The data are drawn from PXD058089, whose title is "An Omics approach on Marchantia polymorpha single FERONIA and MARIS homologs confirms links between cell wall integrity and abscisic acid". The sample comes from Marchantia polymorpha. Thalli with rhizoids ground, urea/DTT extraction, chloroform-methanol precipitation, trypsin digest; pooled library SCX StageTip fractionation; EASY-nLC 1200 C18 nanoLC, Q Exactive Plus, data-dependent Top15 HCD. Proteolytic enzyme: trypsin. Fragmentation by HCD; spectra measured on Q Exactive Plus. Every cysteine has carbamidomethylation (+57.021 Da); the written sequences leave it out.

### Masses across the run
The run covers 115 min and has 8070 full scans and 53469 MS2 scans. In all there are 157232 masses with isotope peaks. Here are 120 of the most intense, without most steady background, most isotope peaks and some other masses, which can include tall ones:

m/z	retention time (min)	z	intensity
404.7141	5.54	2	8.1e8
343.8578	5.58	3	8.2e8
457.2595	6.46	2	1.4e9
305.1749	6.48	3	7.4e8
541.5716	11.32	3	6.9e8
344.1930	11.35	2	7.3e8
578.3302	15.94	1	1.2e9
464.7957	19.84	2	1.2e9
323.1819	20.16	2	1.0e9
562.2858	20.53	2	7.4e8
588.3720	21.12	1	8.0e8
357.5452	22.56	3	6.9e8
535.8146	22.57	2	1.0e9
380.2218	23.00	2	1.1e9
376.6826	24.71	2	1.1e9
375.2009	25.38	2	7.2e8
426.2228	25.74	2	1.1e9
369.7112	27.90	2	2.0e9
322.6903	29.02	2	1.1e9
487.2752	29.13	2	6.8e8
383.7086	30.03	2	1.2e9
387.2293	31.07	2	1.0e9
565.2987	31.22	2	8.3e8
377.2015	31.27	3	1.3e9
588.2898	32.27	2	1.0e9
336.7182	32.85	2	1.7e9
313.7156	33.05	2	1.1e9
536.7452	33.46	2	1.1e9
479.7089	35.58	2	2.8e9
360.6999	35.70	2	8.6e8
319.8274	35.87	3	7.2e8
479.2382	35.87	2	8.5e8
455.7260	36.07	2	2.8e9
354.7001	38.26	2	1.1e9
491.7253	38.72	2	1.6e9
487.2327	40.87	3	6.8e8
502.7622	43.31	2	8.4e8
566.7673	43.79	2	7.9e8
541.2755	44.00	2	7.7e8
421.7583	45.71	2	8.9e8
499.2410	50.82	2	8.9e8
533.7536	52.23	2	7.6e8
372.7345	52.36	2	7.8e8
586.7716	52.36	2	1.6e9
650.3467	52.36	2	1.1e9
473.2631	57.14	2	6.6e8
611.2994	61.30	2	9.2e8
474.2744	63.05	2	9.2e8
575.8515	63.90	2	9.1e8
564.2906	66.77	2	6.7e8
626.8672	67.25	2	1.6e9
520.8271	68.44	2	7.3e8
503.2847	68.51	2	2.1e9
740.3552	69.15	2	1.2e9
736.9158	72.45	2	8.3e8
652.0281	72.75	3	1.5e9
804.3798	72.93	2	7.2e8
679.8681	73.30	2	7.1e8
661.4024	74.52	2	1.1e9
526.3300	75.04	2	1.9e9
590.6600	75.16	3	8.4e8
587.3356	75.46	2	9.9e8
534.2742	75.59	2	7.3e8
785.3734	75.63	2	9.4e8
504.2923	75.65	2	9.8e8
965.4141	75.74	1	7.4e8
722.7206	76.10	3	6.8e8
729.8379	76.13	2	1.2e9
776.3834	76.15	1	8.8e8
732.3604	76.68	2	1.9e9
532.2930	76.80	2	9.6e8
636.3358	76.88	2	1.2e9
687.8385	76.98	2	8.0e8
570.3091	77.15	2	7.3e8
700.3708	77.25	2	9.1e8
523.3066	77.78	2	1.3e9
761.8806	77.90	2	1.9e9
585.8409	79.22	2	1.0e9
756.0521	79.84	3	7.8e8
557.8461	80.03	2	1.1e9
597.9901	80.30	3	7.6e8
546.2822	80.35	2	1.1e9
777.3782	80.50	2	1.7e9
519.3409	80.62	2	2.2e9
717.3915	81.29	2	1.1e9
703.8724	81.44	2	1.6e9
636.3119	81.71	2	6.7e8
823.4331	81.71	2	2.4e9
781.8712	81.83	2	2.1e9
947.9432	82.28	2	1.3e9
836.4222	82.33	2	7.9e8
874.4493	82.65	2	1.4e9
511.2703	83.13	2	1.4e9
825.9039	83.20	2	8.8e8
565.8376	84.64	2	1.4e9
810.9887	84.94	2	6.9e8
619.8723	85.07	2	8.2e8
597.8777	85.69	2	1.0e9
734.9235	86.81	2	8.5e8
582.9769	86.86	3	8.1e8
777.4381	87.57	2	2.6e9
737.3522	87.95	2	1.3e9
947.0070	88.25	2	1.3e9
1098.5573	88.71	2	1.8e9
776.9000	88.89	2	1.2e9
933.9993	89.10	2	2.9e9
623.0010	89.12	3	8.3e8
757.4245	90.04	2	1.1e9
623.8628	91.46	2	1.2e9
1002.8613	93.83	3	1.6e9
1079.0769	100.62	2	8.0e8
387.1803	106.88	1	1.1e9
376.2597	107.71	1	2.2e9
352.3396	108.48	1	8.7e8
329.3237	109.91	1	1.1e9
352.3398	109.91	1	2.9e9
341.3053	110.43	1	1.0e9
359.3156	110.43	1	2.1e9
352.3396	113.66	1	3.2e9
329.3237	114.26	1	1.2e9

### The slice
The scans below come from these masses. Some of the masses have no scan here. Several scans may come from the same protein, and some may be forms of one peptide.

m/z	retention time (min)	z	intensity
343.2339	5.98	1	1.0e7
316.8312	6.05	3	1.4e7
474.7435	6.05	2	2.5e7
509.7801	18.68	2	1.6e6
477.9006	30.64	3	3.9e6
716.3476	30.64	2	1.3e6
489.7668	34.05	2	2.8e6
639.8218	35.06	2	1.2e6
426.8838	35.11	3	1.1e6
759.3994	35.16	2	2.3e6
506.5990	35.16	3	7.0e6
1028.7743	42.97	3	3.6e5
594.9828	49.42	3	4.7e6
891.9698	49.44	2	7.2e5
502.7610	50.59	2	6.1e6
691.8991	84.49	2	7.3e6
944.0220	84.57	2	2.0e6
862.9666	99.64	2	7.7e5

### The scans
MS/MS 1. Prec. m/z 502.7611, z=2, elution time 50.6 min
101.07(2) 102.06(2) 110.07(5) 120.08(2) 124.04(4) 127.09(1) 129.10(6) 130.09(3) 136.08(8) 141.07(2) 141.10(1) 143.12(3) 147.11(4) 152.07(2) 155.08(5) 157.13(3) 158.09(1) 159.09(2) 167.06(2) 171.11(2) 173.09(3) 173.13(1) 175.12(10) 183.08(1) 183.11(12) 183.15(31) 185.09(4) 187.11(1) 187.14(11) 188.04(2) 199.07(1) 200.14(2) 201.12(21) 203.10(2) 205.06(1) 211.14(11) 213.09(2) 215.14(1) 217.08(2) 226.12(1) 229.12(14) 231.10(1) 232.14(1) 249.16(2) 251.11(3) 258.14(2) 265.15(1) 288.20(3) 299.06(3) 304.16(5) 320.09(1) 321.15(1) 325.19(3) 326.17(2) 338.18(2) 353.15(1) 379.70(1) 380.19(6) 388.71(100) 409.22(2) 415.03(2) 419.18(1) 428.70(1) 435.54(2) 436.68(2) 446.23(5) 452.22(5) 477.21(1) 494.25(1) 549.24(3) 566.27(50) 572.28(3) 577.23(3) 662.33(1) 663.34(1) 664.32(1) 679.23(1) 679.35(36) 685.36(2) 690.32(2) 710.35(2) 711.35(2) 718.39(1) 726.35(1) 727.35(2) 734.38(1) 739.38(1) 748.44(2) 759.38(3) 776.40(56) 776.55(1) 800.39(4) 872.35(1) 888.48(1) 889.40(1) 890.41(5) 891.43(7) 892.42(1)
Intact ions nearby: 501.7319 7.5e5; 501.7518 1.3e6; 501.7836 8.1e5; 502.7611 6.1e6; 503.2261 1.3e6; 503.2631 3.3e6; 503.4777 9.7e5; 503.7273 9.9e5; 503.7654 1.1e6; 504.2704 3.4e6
Suggested sequence: LDPLNNYR
Match probability: 99%
Assignments:
y6²⁺	388.71
y6	776.40
y4	566.27
y5	679.35
PL-CO internal	183.15
a2	201.12
b2	229.12
PL internal	211.14
y1	175.12
imm(Y)	136.08
y7	891.43
y6-NH3²⁺	380.19
y3	452.22
DP-CO internal	185.09
y4-NH3	549.24
PLN internal	325.19
y6-NH3	759.38
DP internal	213.09
y2	338.18
b3	326.17
y5-NH3	662.33
y1-NH3	158.09
prec-NH3²⁺	494.25
y2-NH3	321.15
Probable co-eluting peptide: GM[Oxidation]DLYFSR (2+, m/z 502.73): b2 205.06, b3 320.09, y3 409.22, y4 572.28, y5 685.36, y6 800.39

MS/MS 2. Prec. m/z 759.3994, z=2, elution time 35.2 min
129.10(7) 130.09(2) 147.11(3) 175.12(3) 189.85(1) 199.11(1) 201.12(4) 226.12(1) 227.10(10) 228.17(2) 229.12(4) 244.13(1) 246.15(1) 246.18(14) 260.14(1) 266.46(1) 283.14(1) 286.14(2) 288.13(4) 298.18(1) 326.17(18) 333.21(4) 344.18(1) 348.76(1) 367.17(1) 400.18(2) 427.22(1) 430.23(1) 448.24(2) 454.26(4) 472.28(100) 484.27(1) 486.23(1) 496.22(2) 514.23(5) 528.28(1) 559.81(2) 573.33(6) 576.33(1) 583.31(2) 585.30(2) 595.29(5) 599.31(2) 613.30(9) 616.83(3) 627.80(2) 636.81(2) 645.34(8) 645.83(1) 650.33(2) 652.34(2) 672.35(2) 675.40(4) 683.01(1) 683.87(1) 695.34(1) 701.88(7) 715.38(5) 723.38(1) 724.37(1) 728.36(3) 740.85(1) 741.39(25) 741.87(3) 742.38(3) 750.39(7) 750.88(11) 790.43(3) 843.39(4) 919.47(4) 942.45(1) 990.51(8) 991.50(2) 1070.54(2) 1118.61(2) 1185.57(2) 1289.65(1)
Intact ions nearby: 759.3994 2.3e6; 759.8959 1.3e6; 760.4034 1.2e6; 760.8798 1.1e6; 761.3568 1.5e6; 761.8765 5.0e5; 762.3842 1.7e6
Suggested sequence: DLGNKAEDVKDSVK
Match probability: 90%
Assignments:
y2	246.18
prec-NH3²⁺	750.88
y9	990.51
y12²⁺	645.34
y13²⁺	701.88
y1-H2O	129.10
prec-H2O²⁺	750.39
y3	333.21
a2	201.12
b2	229.12
y6	675.40
b8	843.39
y8	919.47
y1	147.11
b7	728.36
y7	790.43
y11²⁺	616.83
b6	599.31
b12-H2O²⁺	627.80
y10²⁺	559.81
y4	448.24
y1-NH3	130.09
y2-H2O	228.17
b4	400.18
y10	1118.61
b3	286.14
b12²⁺	636.81
b11	1185.57
b10	1070.54
y5	576.33
b9	942.45
y4-H2O	430.23
b5	528.28

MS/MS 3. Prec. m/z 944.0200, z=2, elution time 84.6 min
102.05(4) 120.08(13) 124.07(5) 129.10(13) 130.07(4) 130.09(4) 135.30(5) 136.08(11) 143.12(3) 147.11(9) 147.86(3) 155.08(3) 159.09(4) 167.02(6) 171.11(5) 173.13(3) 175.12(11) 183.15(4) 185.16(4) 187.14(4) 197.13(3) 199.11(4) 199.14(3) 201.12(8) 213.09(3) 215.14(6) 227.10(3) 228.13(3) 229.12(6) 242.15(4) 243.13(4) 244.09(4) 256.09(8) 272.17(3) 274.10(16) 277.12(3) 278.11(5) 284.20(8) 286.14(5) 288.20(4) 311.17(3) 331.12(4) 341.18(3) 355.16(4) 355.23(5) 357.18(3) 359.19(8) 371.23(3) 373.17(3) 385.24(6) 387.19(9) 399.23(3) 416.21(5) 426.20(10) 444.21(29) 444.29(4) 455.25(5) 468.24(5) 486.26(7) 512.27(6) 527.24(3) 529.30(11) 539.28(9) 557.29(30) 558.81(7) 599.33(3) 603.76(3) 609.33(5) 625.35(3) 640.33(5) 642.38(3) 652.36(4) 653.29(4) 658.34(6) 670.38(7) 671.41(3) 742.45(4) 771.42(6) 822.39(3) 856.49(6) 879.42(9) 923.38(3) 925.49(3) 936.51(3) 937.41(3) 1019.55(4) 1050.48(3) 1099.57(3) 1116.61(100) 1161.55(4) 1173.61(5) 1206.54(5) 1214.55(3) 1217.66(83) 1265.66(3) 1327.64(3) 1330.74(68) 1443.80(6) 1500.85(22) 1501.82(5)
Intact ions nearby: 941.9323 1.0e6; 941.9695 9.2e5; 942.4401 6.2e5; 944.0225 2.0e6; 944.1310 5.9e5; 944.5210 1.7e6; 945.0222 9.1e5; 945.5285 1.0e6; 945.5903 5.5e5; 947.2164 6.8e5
Suggested sequence: ASDIGIITPYNAQVGVLR
Match probability: 99%
Assignments:
y10	1116.61
y11	1217.66
y12	1330.74
b6	557.29
b5	444.21
y14	1500.85
b3	274.10
a6	529.30
imm(Y)	136.08
y1	175.12
b5-H2O	426.20
b6-H2O	539.28
b4	387.19
b3-H2O	256.09
IGI internal	284.20
DI-CO internal	201.12
a4	359.19
b7	670.38
y10²⁺	558.81
DI internal	229.12
IT internal	215.14
GIIT internal	385.24
y8	856.49
b8	771.42
YN internal	278.11
a5	416.21
IG internal	171.11
DIG internal	286.14
y11²⁺	609.33
y4	444.29
b7-H2O	652.36
y2	288.20
IT-CO internal	187.14
y7	742.45
y9	1019.55
TP internal	199.11
SDIG internal	373.17
QV internal	228.13
IG-CO internal	143.12
IT-H2O internal	197.13
y6	671.41
y10-NH3	1099.57
b13-NH3	1327.64
a7	642.38

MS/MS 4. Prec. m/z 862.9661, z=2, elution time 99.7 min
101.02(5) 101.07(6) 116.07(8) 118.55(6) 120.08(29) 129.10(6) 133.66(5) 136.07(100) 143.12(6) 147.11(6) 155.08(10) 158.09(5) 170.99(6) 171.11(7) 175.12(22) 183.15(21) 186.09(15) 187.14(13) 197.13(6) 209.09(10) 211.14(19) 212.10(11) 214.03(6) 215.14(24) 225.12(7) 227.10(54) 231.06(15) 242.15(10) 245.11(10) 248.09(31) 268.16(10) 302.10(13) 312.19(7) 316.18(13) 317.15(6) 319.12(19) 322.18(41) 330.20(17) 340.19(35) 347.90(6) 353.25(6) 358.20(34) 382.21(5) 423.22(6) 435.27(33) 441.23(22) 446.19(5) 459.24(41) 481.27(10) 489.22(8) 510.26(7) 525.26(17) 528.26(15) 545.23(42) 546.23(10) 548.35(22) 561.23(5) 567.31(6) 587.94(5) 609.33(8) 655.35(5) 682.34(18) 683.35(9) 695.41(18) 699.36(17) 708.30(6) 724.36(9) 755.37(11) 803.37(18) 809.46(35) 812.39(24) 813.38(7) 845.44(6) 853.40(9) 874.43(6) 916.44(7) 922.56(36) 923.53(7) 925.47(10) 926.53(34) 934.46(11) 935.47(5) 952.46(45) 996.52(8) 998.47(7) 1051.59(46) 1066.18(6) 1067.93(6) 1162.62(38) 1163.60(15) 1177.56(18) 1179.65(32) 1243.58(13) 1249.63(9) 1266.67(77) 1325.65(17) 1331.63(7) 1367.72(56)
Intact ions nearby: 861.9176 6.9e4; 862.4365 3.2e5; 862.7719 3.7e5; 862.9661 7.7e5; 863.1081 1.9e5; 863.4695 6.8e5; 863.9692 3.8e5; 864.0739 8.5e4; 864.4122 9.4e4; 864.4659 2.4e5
Suggested sequence: [Acetyl]-TTLTSQELNFLIFR
Match probability: 99%
Assignments:
y10	1266.67
y11	1367.72
b2-H2O	227.10
y8	1051.59
y2	322.18
b4	459.24
y9-NH3	1162.62
y7	922.56
y6	809.46
b3-H2O	340.19
b3	358.20
y3	435.27
y9	1179.65
imm(F)	120.08
TL internal	215.14
b4-H2O	441.23
y4	548.35
y1	175.12
y5	695.41
b7	803.37
b10	1177.56
a3	330.20
b5-H2O	528.26
TLT internal	316.18
TL-CO internal	187.14
b2	245.11
y10-NH3	1249.63
a1	116.07
b8	916.44
imm(Q)	101.07
TSQ internal	317.15
TL-H2O internal	197.13
y1-NH3	158.09

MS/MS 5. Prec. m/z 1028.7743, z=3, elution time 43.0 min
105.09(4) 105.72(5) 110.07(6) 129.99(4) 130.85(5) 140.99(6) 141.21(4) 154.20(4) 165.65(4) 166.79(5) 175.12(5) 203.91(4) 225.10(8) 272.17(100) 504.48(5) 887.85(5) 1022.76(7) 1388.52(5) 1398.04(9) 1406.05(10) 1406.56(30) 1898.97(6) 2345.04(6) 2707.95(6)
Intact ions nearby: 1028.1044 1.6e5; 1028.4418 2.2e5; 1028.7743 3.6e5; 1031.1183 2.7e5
Suggested sequence: unassigned

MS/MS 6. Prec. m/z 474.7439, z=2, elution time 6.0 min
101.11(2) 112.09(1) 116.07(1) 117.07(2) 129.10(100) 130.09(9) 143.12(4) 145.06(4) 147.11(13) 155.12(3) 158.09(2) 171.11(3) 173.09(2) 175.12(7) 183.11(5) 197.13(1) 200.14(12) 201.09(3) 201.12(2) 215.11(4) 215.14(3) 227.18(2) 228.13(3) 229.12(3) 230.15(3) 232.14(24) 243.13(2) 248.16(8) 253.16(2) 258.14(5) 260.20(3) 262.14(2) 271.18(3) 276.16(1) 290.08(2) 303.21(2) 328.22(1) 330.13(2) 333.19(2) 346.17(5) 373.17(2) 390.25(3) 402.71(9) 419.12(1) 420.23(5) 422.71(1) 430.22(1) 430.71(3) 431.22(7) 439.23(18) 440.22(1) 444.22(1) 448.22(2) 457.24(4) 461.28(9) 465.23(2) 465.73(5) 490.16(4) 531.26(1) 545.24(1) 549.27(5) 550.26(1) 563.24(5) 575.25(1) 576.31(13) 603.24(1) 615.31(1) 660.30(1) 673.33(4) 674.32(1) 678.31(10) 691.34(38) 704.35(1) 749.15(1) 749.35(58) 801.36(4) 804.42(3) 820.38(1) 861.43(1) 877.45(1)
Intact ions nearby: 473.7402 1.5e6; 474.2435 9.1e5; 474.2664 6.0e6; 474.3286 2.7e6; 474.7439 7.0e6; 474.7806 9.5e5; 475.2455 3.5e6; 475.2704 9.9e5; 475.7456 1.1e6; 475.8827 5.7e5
Suggested sequence: SGLDDASRK
Match probability: 45%
Competing matches: SGIDDASRK (confidence 45%)
Mass alone cannot separate the I and L versions.
Assignments, taking the likeliest candidate:
y1-H2O	129.10
y6	691.34
y1	147.11
y5	576.31
y4	461.28
y1-NH3	130.09
y7²⁺	402.71
y8²⁺	431.22
y6²⁺	346.17
prec-H2O²⁺	465.73
b3	258.14
b2	145.06
y6-H2O	673.33
y7	804.42
y3	390.25
a3	230.15
b4	373.17
y2	303.21
a2	117.07
imm(K)	101.11
y6-NH3	674.32
y8-NH3²⁺	422.71
imm(R-NH3)	112.09
y8	861.43

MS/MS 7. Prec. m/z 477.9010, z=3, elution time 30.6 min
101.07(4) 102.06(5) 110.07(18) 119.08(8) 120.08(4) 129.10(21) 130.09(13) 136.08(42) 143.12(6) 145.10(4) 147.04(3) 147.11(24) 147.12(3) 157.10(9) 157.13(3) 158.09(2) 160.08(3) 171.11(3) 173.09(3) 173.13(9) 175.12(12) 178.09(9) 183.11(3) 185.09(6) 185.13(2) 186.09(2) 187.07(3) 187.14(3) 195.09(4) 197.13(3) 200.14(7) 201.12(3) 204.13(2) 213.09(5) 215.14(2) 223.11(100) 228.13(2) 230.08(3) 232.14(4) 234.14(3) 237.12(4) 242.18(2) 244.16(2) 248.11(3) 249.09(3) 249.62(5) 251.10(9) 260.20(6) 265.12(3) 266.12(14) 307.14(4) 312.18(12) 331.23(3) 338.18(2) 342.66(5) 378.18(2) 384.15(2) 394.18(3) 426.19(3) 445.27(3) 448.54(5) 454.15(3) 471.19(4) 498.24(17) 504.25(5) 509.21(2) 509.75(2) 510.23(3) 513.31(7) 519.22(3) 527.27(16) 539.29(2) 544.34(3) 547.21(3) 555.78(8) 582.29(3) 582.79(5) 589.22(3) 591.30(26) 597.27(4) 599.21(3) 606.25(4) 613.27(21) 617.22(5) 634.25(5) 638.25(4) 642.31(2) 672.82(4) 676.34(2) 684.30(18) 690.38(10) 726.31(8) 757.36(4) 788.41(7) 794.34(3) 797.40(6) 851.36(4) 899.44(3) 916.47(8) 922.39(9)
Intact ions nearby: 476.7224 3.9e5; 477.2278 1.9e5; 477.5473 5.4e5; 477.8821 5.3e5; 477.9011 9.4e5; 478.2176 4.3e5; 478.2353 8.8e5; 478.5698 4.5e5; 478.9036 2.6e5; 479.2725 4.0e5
Suggested sequence: SYAGHQDEVNAIK
Match probability: 99%
Assignments:
a2	223.11
imm(Y)	136.08
y11²⁺	591.30
y1	147.11
y1-H2O	129.10
imm(H)	110.07
y9²⁺	527.27
HQ internal	266.12
y1-NH3	130.09
b2	251.10
y8	916.47
y10²⁺	555.78
y7	788.41
y2	260.20
y11-NH3²⁺	582.79
imm(E)	102.06
GH internal	195.09
y12²⁺	672.82
imm(Q)	101.07
y8-NH3	899.44
y3	331.23
AI-CO internal	157.13
y4	445.27
AGHQ internal	394.18
y11-H2O²⁺	582.29
y5	544.34
NA-CO internal	158.09
NA internal	186.09
AI internal	185.13
y2-H2O	242.18

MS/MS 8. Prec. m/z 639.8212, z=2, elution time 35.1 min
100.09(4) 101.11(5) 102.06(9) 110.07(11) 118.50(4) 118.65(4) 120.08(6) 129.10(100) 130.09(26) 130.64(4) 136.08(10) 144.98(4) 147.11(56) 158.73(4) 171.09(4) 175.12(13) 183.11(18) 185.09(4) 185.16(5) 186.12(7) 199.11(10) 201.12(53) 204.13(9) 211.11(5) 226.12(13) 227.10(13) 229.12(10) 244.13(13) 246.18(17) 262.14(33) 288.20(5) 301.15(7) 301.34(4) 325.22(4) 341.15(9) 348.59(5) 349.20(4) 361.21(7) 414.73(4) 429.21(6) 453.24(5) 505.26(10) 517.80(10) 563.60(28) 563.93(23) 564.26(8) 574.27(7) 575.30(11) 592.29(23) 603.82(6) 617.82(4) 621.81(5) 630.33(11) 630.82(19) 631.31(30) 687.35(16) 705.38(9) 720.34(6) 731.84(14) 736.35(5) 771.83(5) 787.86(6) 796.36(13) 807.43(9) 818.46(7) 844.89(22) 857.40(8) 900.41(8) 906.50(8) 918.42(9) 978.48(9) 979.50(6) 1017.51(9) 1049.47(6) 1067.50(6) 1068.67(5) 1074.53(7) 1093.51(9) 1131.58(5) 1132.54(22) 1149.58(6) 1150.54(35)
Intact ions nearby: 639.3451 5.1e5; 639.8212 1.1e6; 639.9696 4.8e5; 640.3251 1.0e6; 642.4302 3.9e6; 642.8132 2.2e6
Suggested sequence: KGDCLLSGSVDK
Match probability: 99%
Assignments:
y1-H2O	129.10
y1	147.11
y11	1150.54
y2	262.14
prec-NH3²⁺	631.31
y1-NH3	130.09
y6	592.29
b11	1132.54
prec-H2O²⁺	630.82
b6	687.35
y2-H2O	244.13
y5	505.26
y9	978.48
b10	1017.51
y7	705.38
b9	918.42
y10	1093.51
b9-H2O	900.41
b5	574.27
b2	186.12
y8	818.46
b3	301.15
y3	361.21
a1	101.11

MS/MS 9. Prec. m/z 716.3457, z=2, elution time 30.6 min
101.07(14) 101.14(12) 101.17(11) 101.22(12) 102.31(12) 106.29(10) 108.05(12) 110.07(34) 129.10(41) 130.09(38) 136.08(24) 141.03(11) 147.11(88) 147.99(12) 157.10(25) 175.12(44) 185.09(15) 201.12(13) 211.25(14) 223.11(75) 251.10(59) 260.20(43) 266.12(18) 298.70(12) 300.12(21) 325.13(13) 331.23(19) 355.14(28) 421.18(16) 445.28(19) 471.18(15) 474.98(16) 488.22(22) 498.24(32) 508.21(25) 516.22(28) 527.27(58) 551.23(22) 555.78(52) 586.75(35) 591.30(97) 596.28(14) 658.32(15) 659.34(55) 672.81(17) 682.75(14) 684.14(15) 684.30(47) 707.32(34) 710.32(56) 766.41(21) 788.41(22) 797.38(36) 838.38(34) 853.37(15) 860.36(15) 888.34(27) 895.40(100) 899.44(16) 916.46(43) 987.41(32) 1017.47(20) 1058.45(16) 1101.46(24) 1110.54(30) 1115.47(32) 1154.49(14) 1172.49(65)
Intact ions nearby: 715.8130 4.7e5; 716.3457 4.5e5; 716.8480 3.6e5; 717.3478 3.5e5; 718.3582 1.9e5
Same neutral mass as scan 7, at another charge and at about the same time. The peaks in common include scan 7's y2, y3, y4, y7, y8, y9²⁺, y10²⁺ and y11²⁺.
Suggested sequence: SYAGHQDEVNAIK
Match probability: 99%
Assignments:
y11²⁺	591.30
y1	147.11
a2	223.11
b11	1172.49
b2	251.10
y9²⁺	527.27
y10²⁺	555.78
y8	916.46
y2	260.20
y1-H2O	129.10
y1-NH3	130.09
b11²⁺	586.75
imm(H)	110.07
b9	987.41
y10	1110.54
b5	516.22
b8	888.34
imm(Y)	136.08
b10	1101.46
b10²⁺	551.23
y7	788.41
a5	488.22
y4	445.28
y3	331.23
HQ internal	266.12
y8-NH3	899.44
imm(Q)	101.07
b11-H2O	1154.49

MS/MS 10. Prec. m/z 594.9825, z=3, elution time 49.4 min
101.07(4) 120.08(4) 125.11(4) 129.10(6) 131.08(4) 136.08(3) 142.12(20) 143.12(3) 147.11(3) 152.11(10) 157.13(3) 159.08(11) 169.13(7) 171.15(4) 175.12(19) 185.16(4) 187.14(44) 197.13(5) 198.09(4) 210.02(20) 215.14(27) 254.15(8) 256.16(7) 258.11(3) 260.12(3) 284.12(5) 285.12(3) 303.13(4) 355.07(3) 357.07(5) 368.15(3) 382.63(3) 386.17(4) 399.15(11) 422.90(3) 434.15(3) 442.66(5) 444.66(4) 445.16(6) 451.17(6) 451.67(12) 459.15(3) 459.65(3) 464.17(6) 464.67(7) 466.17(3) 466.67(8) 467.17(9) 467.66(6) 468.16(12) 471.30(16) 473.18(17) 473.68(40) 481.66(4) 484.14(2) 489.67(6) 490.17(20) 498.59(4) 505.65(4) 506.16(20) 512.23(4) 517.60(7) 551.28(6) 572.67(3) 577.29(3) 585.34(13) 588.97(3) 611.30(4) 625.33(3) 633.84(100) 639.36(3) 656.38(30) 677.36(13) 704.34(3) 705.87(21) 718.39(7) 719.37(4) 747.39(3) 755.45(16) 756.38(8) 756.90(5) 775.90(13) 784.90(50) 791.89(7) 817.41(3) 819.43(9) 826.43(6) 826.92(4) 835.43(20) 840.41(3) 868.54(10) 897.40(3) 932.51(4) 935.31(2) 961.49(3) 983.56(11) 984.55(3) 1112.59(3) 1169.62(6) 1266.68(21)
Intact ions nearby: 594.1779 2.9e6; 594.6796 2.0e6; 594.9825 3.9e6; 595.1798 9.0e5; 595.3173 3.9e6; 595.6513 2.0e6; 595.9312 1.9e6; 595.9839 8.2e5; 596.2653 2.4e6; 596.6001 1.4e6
Suggested sequence: LTGTGSPGEDLVANPAKR
Match probability: 99%
Assignments:
y12²⁺	633.84
y16²⁺	784.90
a2	187.14
y6	656.38
b2	215.14
y14²⁺	705.87
y12	1266.68
y17²⁺	835.43
y1	175.12
y4	471.30
y7	755.45
y13²⁺	677.36
y5	585.34
y16-H2O²⁺	775.90
PGED internal	399.15
y9	983.56
TG internal	159.08
y8	868.54
b3-H2O	254.15
y11	1169.62
b2-H2O	197.13
PGE internal	284.12
PGEDL internal	512.23
PGEDLV internal	611.30
GTGS internal	303.13
TG-CO internal	131.08
prec-H2O³⁺	588.97
y15-H2O²⁺	747.39
b10-H2O	897.40
TGT internal	260.12
y12-NH3²⁺	625.33
y6-NH3	639.36

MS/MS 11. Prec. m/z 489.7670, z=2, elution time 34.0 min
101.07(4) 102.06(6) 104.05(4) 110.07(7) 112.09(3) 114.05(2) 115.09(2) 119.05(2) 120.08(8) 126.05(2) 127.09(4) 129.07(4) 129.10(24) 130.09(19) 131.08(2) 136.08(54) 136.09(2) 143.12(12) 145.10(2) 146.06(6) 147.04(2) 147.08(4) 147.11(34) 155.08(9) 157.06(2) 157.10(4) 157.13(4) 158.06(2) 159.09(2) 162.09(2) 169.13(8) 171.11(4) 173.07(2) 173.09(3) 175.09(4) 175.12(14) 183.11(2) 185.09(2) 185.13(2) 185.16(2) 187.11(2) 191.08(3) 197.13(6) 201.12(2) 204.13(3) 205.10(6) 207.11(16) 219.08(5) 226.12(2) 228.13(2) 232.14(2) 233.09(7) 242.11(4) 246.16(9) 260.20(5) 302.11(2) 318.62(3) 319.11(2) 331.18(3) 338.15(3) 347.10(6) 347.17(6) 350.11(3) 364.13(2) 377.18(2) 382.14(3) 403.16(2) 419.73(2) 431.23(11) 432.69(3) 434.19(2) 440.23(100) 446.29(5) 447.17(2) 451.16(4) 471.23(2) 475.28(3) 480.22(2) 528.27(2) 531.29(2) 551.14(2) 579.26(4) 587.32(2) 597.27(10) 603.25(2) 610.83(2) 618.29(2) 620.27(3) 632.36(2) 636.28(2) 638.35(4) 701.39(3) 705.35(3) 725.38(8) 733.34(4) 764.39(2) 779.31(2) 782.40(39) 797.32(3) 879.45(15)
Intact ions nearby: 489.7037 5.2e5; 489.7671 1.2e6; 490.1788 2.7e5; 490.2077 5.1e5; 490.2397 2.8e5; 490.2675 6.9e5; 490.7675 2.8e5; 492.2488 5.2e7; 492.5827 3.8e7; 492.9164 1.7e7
Suggested sequence: VPGSYSQLK
Match probability: 99%
Assignments:
y8²⁺	440.23
imm(Y)	136.08
y7	782.40
y1	147.11
y1-H2O	129.10
y1-NH3	130.09
y8	879.45
y8-H2O²⁺	431.23
PG internal	155.08
a2	169.13
y6	725.38
b2	197.13
y2	260.20
y5	638.35
PG-CO internal	127.09
imm(Q)	101.07
PGS internal	242.11
PGSYSQ internal	620.27
y4	475.28
y7-H2O	764.39

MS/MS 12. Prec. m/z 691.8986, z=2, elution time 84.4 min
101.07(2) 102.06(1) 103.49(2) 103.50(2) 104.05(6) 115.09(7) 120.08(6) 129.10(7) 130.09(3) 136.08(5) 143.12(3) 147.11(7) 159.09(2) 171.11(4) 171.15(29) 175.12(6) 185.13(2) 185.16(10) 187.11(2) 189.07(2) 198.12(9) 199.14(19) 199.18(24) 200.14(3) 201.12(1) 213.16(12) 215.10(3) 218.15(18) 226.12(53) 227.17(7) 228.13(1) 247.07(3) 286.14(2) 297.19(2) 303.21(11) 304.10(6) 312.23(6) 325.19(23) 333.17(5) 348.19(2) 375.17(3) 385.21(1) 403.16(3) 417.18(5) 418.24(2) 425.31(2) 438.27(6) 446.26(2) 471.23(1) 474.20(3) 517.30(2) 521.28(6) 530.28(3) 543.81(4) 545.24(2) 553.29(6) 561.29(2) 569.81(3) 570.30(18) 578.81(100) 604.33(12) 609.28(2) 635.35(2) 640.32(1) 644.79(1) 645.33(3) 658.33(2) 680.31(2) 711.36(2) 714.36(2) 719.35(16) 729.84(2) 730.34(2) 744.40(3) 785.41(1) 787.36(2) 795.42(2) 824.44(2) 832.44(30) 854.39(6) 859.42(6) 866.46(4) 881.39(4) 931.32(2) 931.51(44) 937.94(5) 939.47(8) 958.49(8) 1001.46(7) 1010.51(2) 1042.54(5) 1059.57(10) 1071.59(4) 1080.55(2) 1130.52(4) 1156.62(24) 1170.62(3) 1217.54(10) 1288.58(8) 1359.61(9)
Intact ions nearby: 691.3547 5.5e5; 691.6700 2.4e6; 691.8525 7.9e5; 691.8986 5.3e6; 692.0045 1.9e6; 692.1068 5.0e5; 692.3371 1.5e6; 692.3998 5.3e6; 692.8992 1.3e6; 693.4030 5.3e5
Suggested sequence: LLPQVLDSALDAK
Match probability: 99%
Assignments:
y11²⁺	578.81
PQ internal	226.12
y9	931.51
y8	832.44
a2	199.18
y11	1156.62
PQV internal	325.19
y2	218.15
y11-NH3²⁺	570.30
y7	719.35
y6	604.33
VL internal	213.16
VL-CO internal	185.16
y10	1059.57
PQ-CO internal	198.12
b2	227.17
y1-H2O	129.10
y1	147.11
y10-H2O²⁺	521.28
LPQV internal	438.27
PQVLD internal	553.29
y3	333.17
y10-NH3	1042.54
y1-NH3	130.09
y11-H2O²⁺	569.81
y2-H2O	200.14
y10²⁺	530.28
y4	446.26
y12²⁺	635.35
y5	517.30
imm(Q)	101.07
AL internal	185.13
y2-NH3	201.12
QV internal	228.13
PQVLDS internal	640.32

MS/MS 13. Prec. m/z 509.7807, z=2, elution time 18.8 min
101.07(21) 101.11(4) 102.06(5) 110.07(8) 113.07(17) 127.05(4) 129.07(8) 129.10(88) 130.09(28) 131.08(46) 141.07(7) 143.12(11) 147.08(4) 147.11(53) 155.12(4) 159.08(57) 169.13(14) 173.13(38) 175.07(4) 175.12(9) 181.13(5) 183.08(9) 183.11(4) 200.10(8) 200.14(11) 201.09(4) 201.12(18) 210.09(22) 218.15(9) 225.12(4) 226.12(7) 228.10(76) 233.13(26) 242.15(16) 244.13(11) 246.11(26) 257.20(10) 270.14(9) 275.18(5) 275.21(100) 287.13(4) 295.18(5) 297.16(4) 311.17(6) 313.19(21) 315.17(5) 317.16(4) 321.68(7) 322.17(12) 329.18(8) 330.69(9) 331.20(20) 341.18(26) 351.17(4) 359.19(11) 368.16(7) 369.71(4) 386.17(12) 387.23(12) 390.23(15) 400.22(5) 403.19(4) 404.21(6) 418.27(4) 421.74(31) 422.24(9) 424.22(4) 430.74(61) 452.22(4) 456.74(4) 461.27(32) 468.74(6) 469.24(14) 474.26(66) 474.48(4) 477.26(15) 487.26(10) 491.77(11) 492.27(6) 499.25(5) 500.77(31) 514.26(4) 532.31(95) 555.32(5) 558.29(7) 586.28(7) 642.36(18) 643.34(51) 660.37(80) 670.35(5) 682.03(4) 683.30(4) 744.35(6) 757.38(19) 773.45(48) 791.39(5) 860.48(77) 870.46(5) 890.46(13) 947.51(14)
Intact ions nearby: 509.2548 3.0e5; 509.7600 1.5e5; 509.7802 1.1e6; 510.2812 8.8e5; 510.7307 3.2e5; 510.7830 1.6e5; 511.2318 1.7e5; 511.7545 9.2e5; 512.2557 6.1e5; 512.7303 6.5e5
Suggested sequence: unknown

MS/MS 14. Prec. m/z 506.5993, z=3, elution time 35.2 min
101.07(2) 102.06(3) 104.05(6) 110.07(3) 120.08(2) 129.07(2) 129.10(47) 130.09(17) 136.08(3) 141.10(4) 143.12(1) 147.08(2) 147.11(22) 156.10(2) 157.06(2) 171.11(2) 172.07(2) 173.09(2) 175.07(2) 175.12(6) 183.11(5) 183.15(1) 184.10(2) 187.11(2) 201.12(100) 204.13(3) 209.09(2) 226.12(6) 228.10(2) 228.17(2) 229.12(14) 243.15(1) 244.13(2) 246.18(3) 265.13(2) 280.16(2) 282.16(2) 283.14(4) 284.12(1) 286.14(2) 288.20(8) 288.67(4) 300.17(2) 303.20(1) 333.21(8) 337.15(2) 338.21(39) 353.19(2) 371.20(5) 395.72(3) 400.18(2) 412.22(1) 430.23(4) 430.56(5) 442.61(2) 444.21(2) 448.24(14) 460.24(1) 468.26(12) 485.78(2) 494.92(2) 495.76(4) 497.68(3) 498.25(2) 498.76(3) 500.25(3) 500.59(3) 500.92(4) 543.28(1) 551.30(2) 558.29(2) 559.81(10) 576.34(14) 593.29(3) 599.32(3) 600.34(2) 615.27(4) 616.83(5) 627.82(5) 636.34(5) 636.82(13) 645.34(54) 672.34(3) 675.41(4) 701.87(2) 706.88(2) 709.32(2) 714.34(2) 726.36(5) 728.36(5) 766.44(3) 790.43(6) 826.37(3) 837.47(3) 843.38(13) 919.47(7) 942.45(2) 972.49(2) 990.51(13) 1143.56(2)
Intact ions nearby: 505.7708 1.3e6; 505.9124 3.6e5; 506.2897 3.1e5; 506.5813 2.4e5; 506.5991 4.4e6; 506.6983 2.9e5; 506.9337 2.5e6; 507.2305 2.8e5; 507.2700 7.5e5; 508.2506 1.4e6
Same neutral mass as scan 2, in a different charge state and at about the same time. Shared peaks include that scan's y5, y7, y8, y9, y10²⁺, y11²⁺, y12²⁺ and y13²⁺.
Suggested sequence: DLGNKAEDVKDSVK
Match probability: 99%
Assignments:
a2	201.12
y12²⁺	645.34
y1-H2O	129.10
y6²⁺	338.21
y1	147.11
y1-NH3	130.09
b2	229.12
y4	448.24
y5	576.34
y12-NH3²⁺	636.82
y9	990.51
b8	843.38
y13³⁺	468.26
y10²⁺	559.81
y3	333.21
y8	919.47
y7	790.43
y12-H2O²⁺	636.34
y12³⁺	430.56
GNKA internal	371.20
b7	728.36
y11²⁺	616.83
prec-NH3³⁺	500.92
y4-H2O	430.23
y9²⁺	495.76
y5²⁺	288.67
prec-H2O³⁺	500.59
imm(E)	102.06
y2	246.18
b11²⁺	593.29
y7²⁺	395.72
b6	599.32
KD internal	244.13
b9	942.45
y5-NH3²⁺	280.16
y2-H2O	228.17
GNK internal	300.17
KAED internal	444.21
y9-H2O	972.49
LG internal	171.11
b4	400.18
GN internal	172.07
y13²⁺	701.87
SV internal	187.11
NK internal	243.15
y8²⁺	460.24
LG-CO internal	143.12

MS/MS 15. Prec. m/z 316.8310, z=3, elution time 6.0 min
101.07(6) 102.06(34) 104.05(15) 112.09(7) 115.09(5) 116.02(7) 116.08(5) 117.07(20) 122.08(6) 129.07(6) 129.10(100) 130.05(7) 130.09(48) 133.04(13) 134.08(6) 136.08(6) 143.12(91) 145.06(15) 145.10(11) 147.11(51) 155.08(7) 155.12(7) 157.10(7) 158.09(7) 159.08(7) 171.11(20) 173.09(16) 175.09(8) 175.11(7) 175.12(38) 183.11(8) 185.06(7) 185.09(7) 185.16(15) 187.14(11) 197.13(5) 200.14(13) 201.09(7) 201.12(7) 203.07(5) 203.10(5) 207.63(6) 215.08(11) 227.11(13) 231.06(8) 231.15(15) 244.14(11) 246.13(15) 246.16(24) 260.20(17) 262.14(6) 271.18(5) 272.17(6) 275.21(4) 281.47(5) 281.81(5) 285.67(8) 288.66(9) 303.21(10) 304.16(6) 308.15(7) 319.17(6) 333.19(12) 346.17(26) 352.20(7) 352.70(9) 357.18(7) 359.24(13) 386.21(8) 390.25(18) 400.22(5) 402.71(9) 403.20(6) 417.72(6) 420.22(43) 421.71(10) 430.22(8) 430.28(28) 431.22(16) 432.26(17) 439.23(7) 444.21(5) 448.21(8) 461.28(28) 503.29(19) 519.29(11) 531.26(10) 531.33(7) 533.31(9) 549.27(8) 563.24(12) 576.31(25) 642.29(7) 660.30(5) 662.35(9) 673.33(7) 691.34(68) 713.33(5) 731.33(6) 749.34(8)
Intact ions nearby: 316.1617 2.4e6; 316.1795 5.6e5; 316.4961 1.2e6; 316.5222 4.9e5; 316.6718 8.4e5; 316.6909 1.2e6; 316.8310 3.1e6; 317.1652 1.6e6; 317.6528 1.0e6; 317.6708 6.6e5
Suggested sequence: SGLDDASRK
Match probability: 50%
Competing matches: SGIDDASRK (confidence 50%)
Mass alone cannot separate the I and L versions.
Assignments, taking the likeliest candidate:
y1-H2O	129.10
y6	691.34
y1	147.11
y1-NH3	130.09
y4	461.28
y6²⁺	346.17
y5	576.31
a2	117.07
y3	390.25
y8²⁺	431.22
y4²⁺	231.15
b2	145.06
y2	303.21
y5²⁺	288.66
y7²⁺	402.71
imm(R-NH3)	112.09
y6-H2O	673.33

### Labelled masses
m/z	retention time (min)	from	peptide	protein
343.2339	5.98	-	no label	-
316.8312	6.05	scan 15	SGLDDASRK (I or L uncertain)	Uncharacterized protein (A0A176W6P5)
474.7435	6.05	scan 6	SGLDDASRK (I or L uncertain)	Uncharacterized protein (A0A176W6P5)
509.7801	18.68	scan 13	no label	-
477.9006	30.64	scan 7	SYAGHQDEVNAIK	LisH domain-containing protein (A0AAF6BLZ7)
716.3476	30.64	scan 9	SYAGHQDEVNAIK	LisH domain-containing protein (A0AAF6BLZ7)
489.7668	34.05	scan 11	VPGSYSQLK	Leucine-rich repeat-containing N-terminal plant-type domain-containing protein (A0A176VMK8)
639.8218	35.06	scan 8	KGDCLLSGSVDK	LisH domain-containing protein (A0AAF6BLZ7)
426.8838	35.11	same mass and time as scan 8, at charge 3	KGDCLLSGSVDK	LisH domain-containing protein (A0AAF6BLZ7)
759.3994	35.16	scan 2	DLGNKAEDVKDSVK	Uncharacterized protein (A0A176W6P5)
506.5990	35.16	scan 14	DLGNKAEDVKDSVK	Uncharacterized protein (A0A176W6P5)
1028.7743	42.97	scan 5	no label	-
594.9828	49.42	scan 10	LTGTGSPGEDLVANPAKR	Leucine-rich repeat-containing N-terminal plant-type domain-containing protein (A0A176VMK8)
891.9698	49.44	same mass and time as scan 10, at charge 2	LTGTGSPGEDLVANPAKR	Leucine-rich repeat-containing N-terminal plant-type domain-containing protein (A0A176VMK8)
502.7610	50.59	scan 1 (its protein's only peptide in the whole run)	LDPLNNYR	Methyltransferase FkbM domain-containing protein (A0A176VND2) (rests on one peptide)
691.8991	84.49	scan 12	LLPQVLDSALDAK	DNA helicase (A0A176VR81)
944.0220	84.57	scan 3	ASDIGIITPYNAQVGVLR	DNA helicase (A0A176VR81)
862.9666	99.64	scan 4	[Acetyl]-TTLTSQELNFLIFR	LisH domain-containing protein (A0AAF6BLZ7)

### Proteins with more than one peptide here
- Scans 2, 6, 14 and 15: 2 peptides of Uncharacterized protein (AXG93_638s1200, A0A176W6P5). These scans cover residues 129-142 and 205-213 of its 223 residues.
- Scans 3 and 12: 2 peptides of DNA helicase (AXG93_2318s1130, A0A176VR81). These scans cover residues 284-296 and 551-568 of its 665 residues.
- Scans 4, 7, 8 and 9: 3 peptides of LisH domain-containing protein (Mp_6g00250, A0AAF6BLZ7). These scans cover residues 2-15, 341-352 and 408-420 of its 578 residues.
- Scans 10 and 11: 2 peptides of Leucine-rich repeat-containing N-terminal plant-type domain-containing protein (AXG93_3271s1120, A0A176VMK8). These scans cover residues 143-160 and 688-696 of its 712 residues.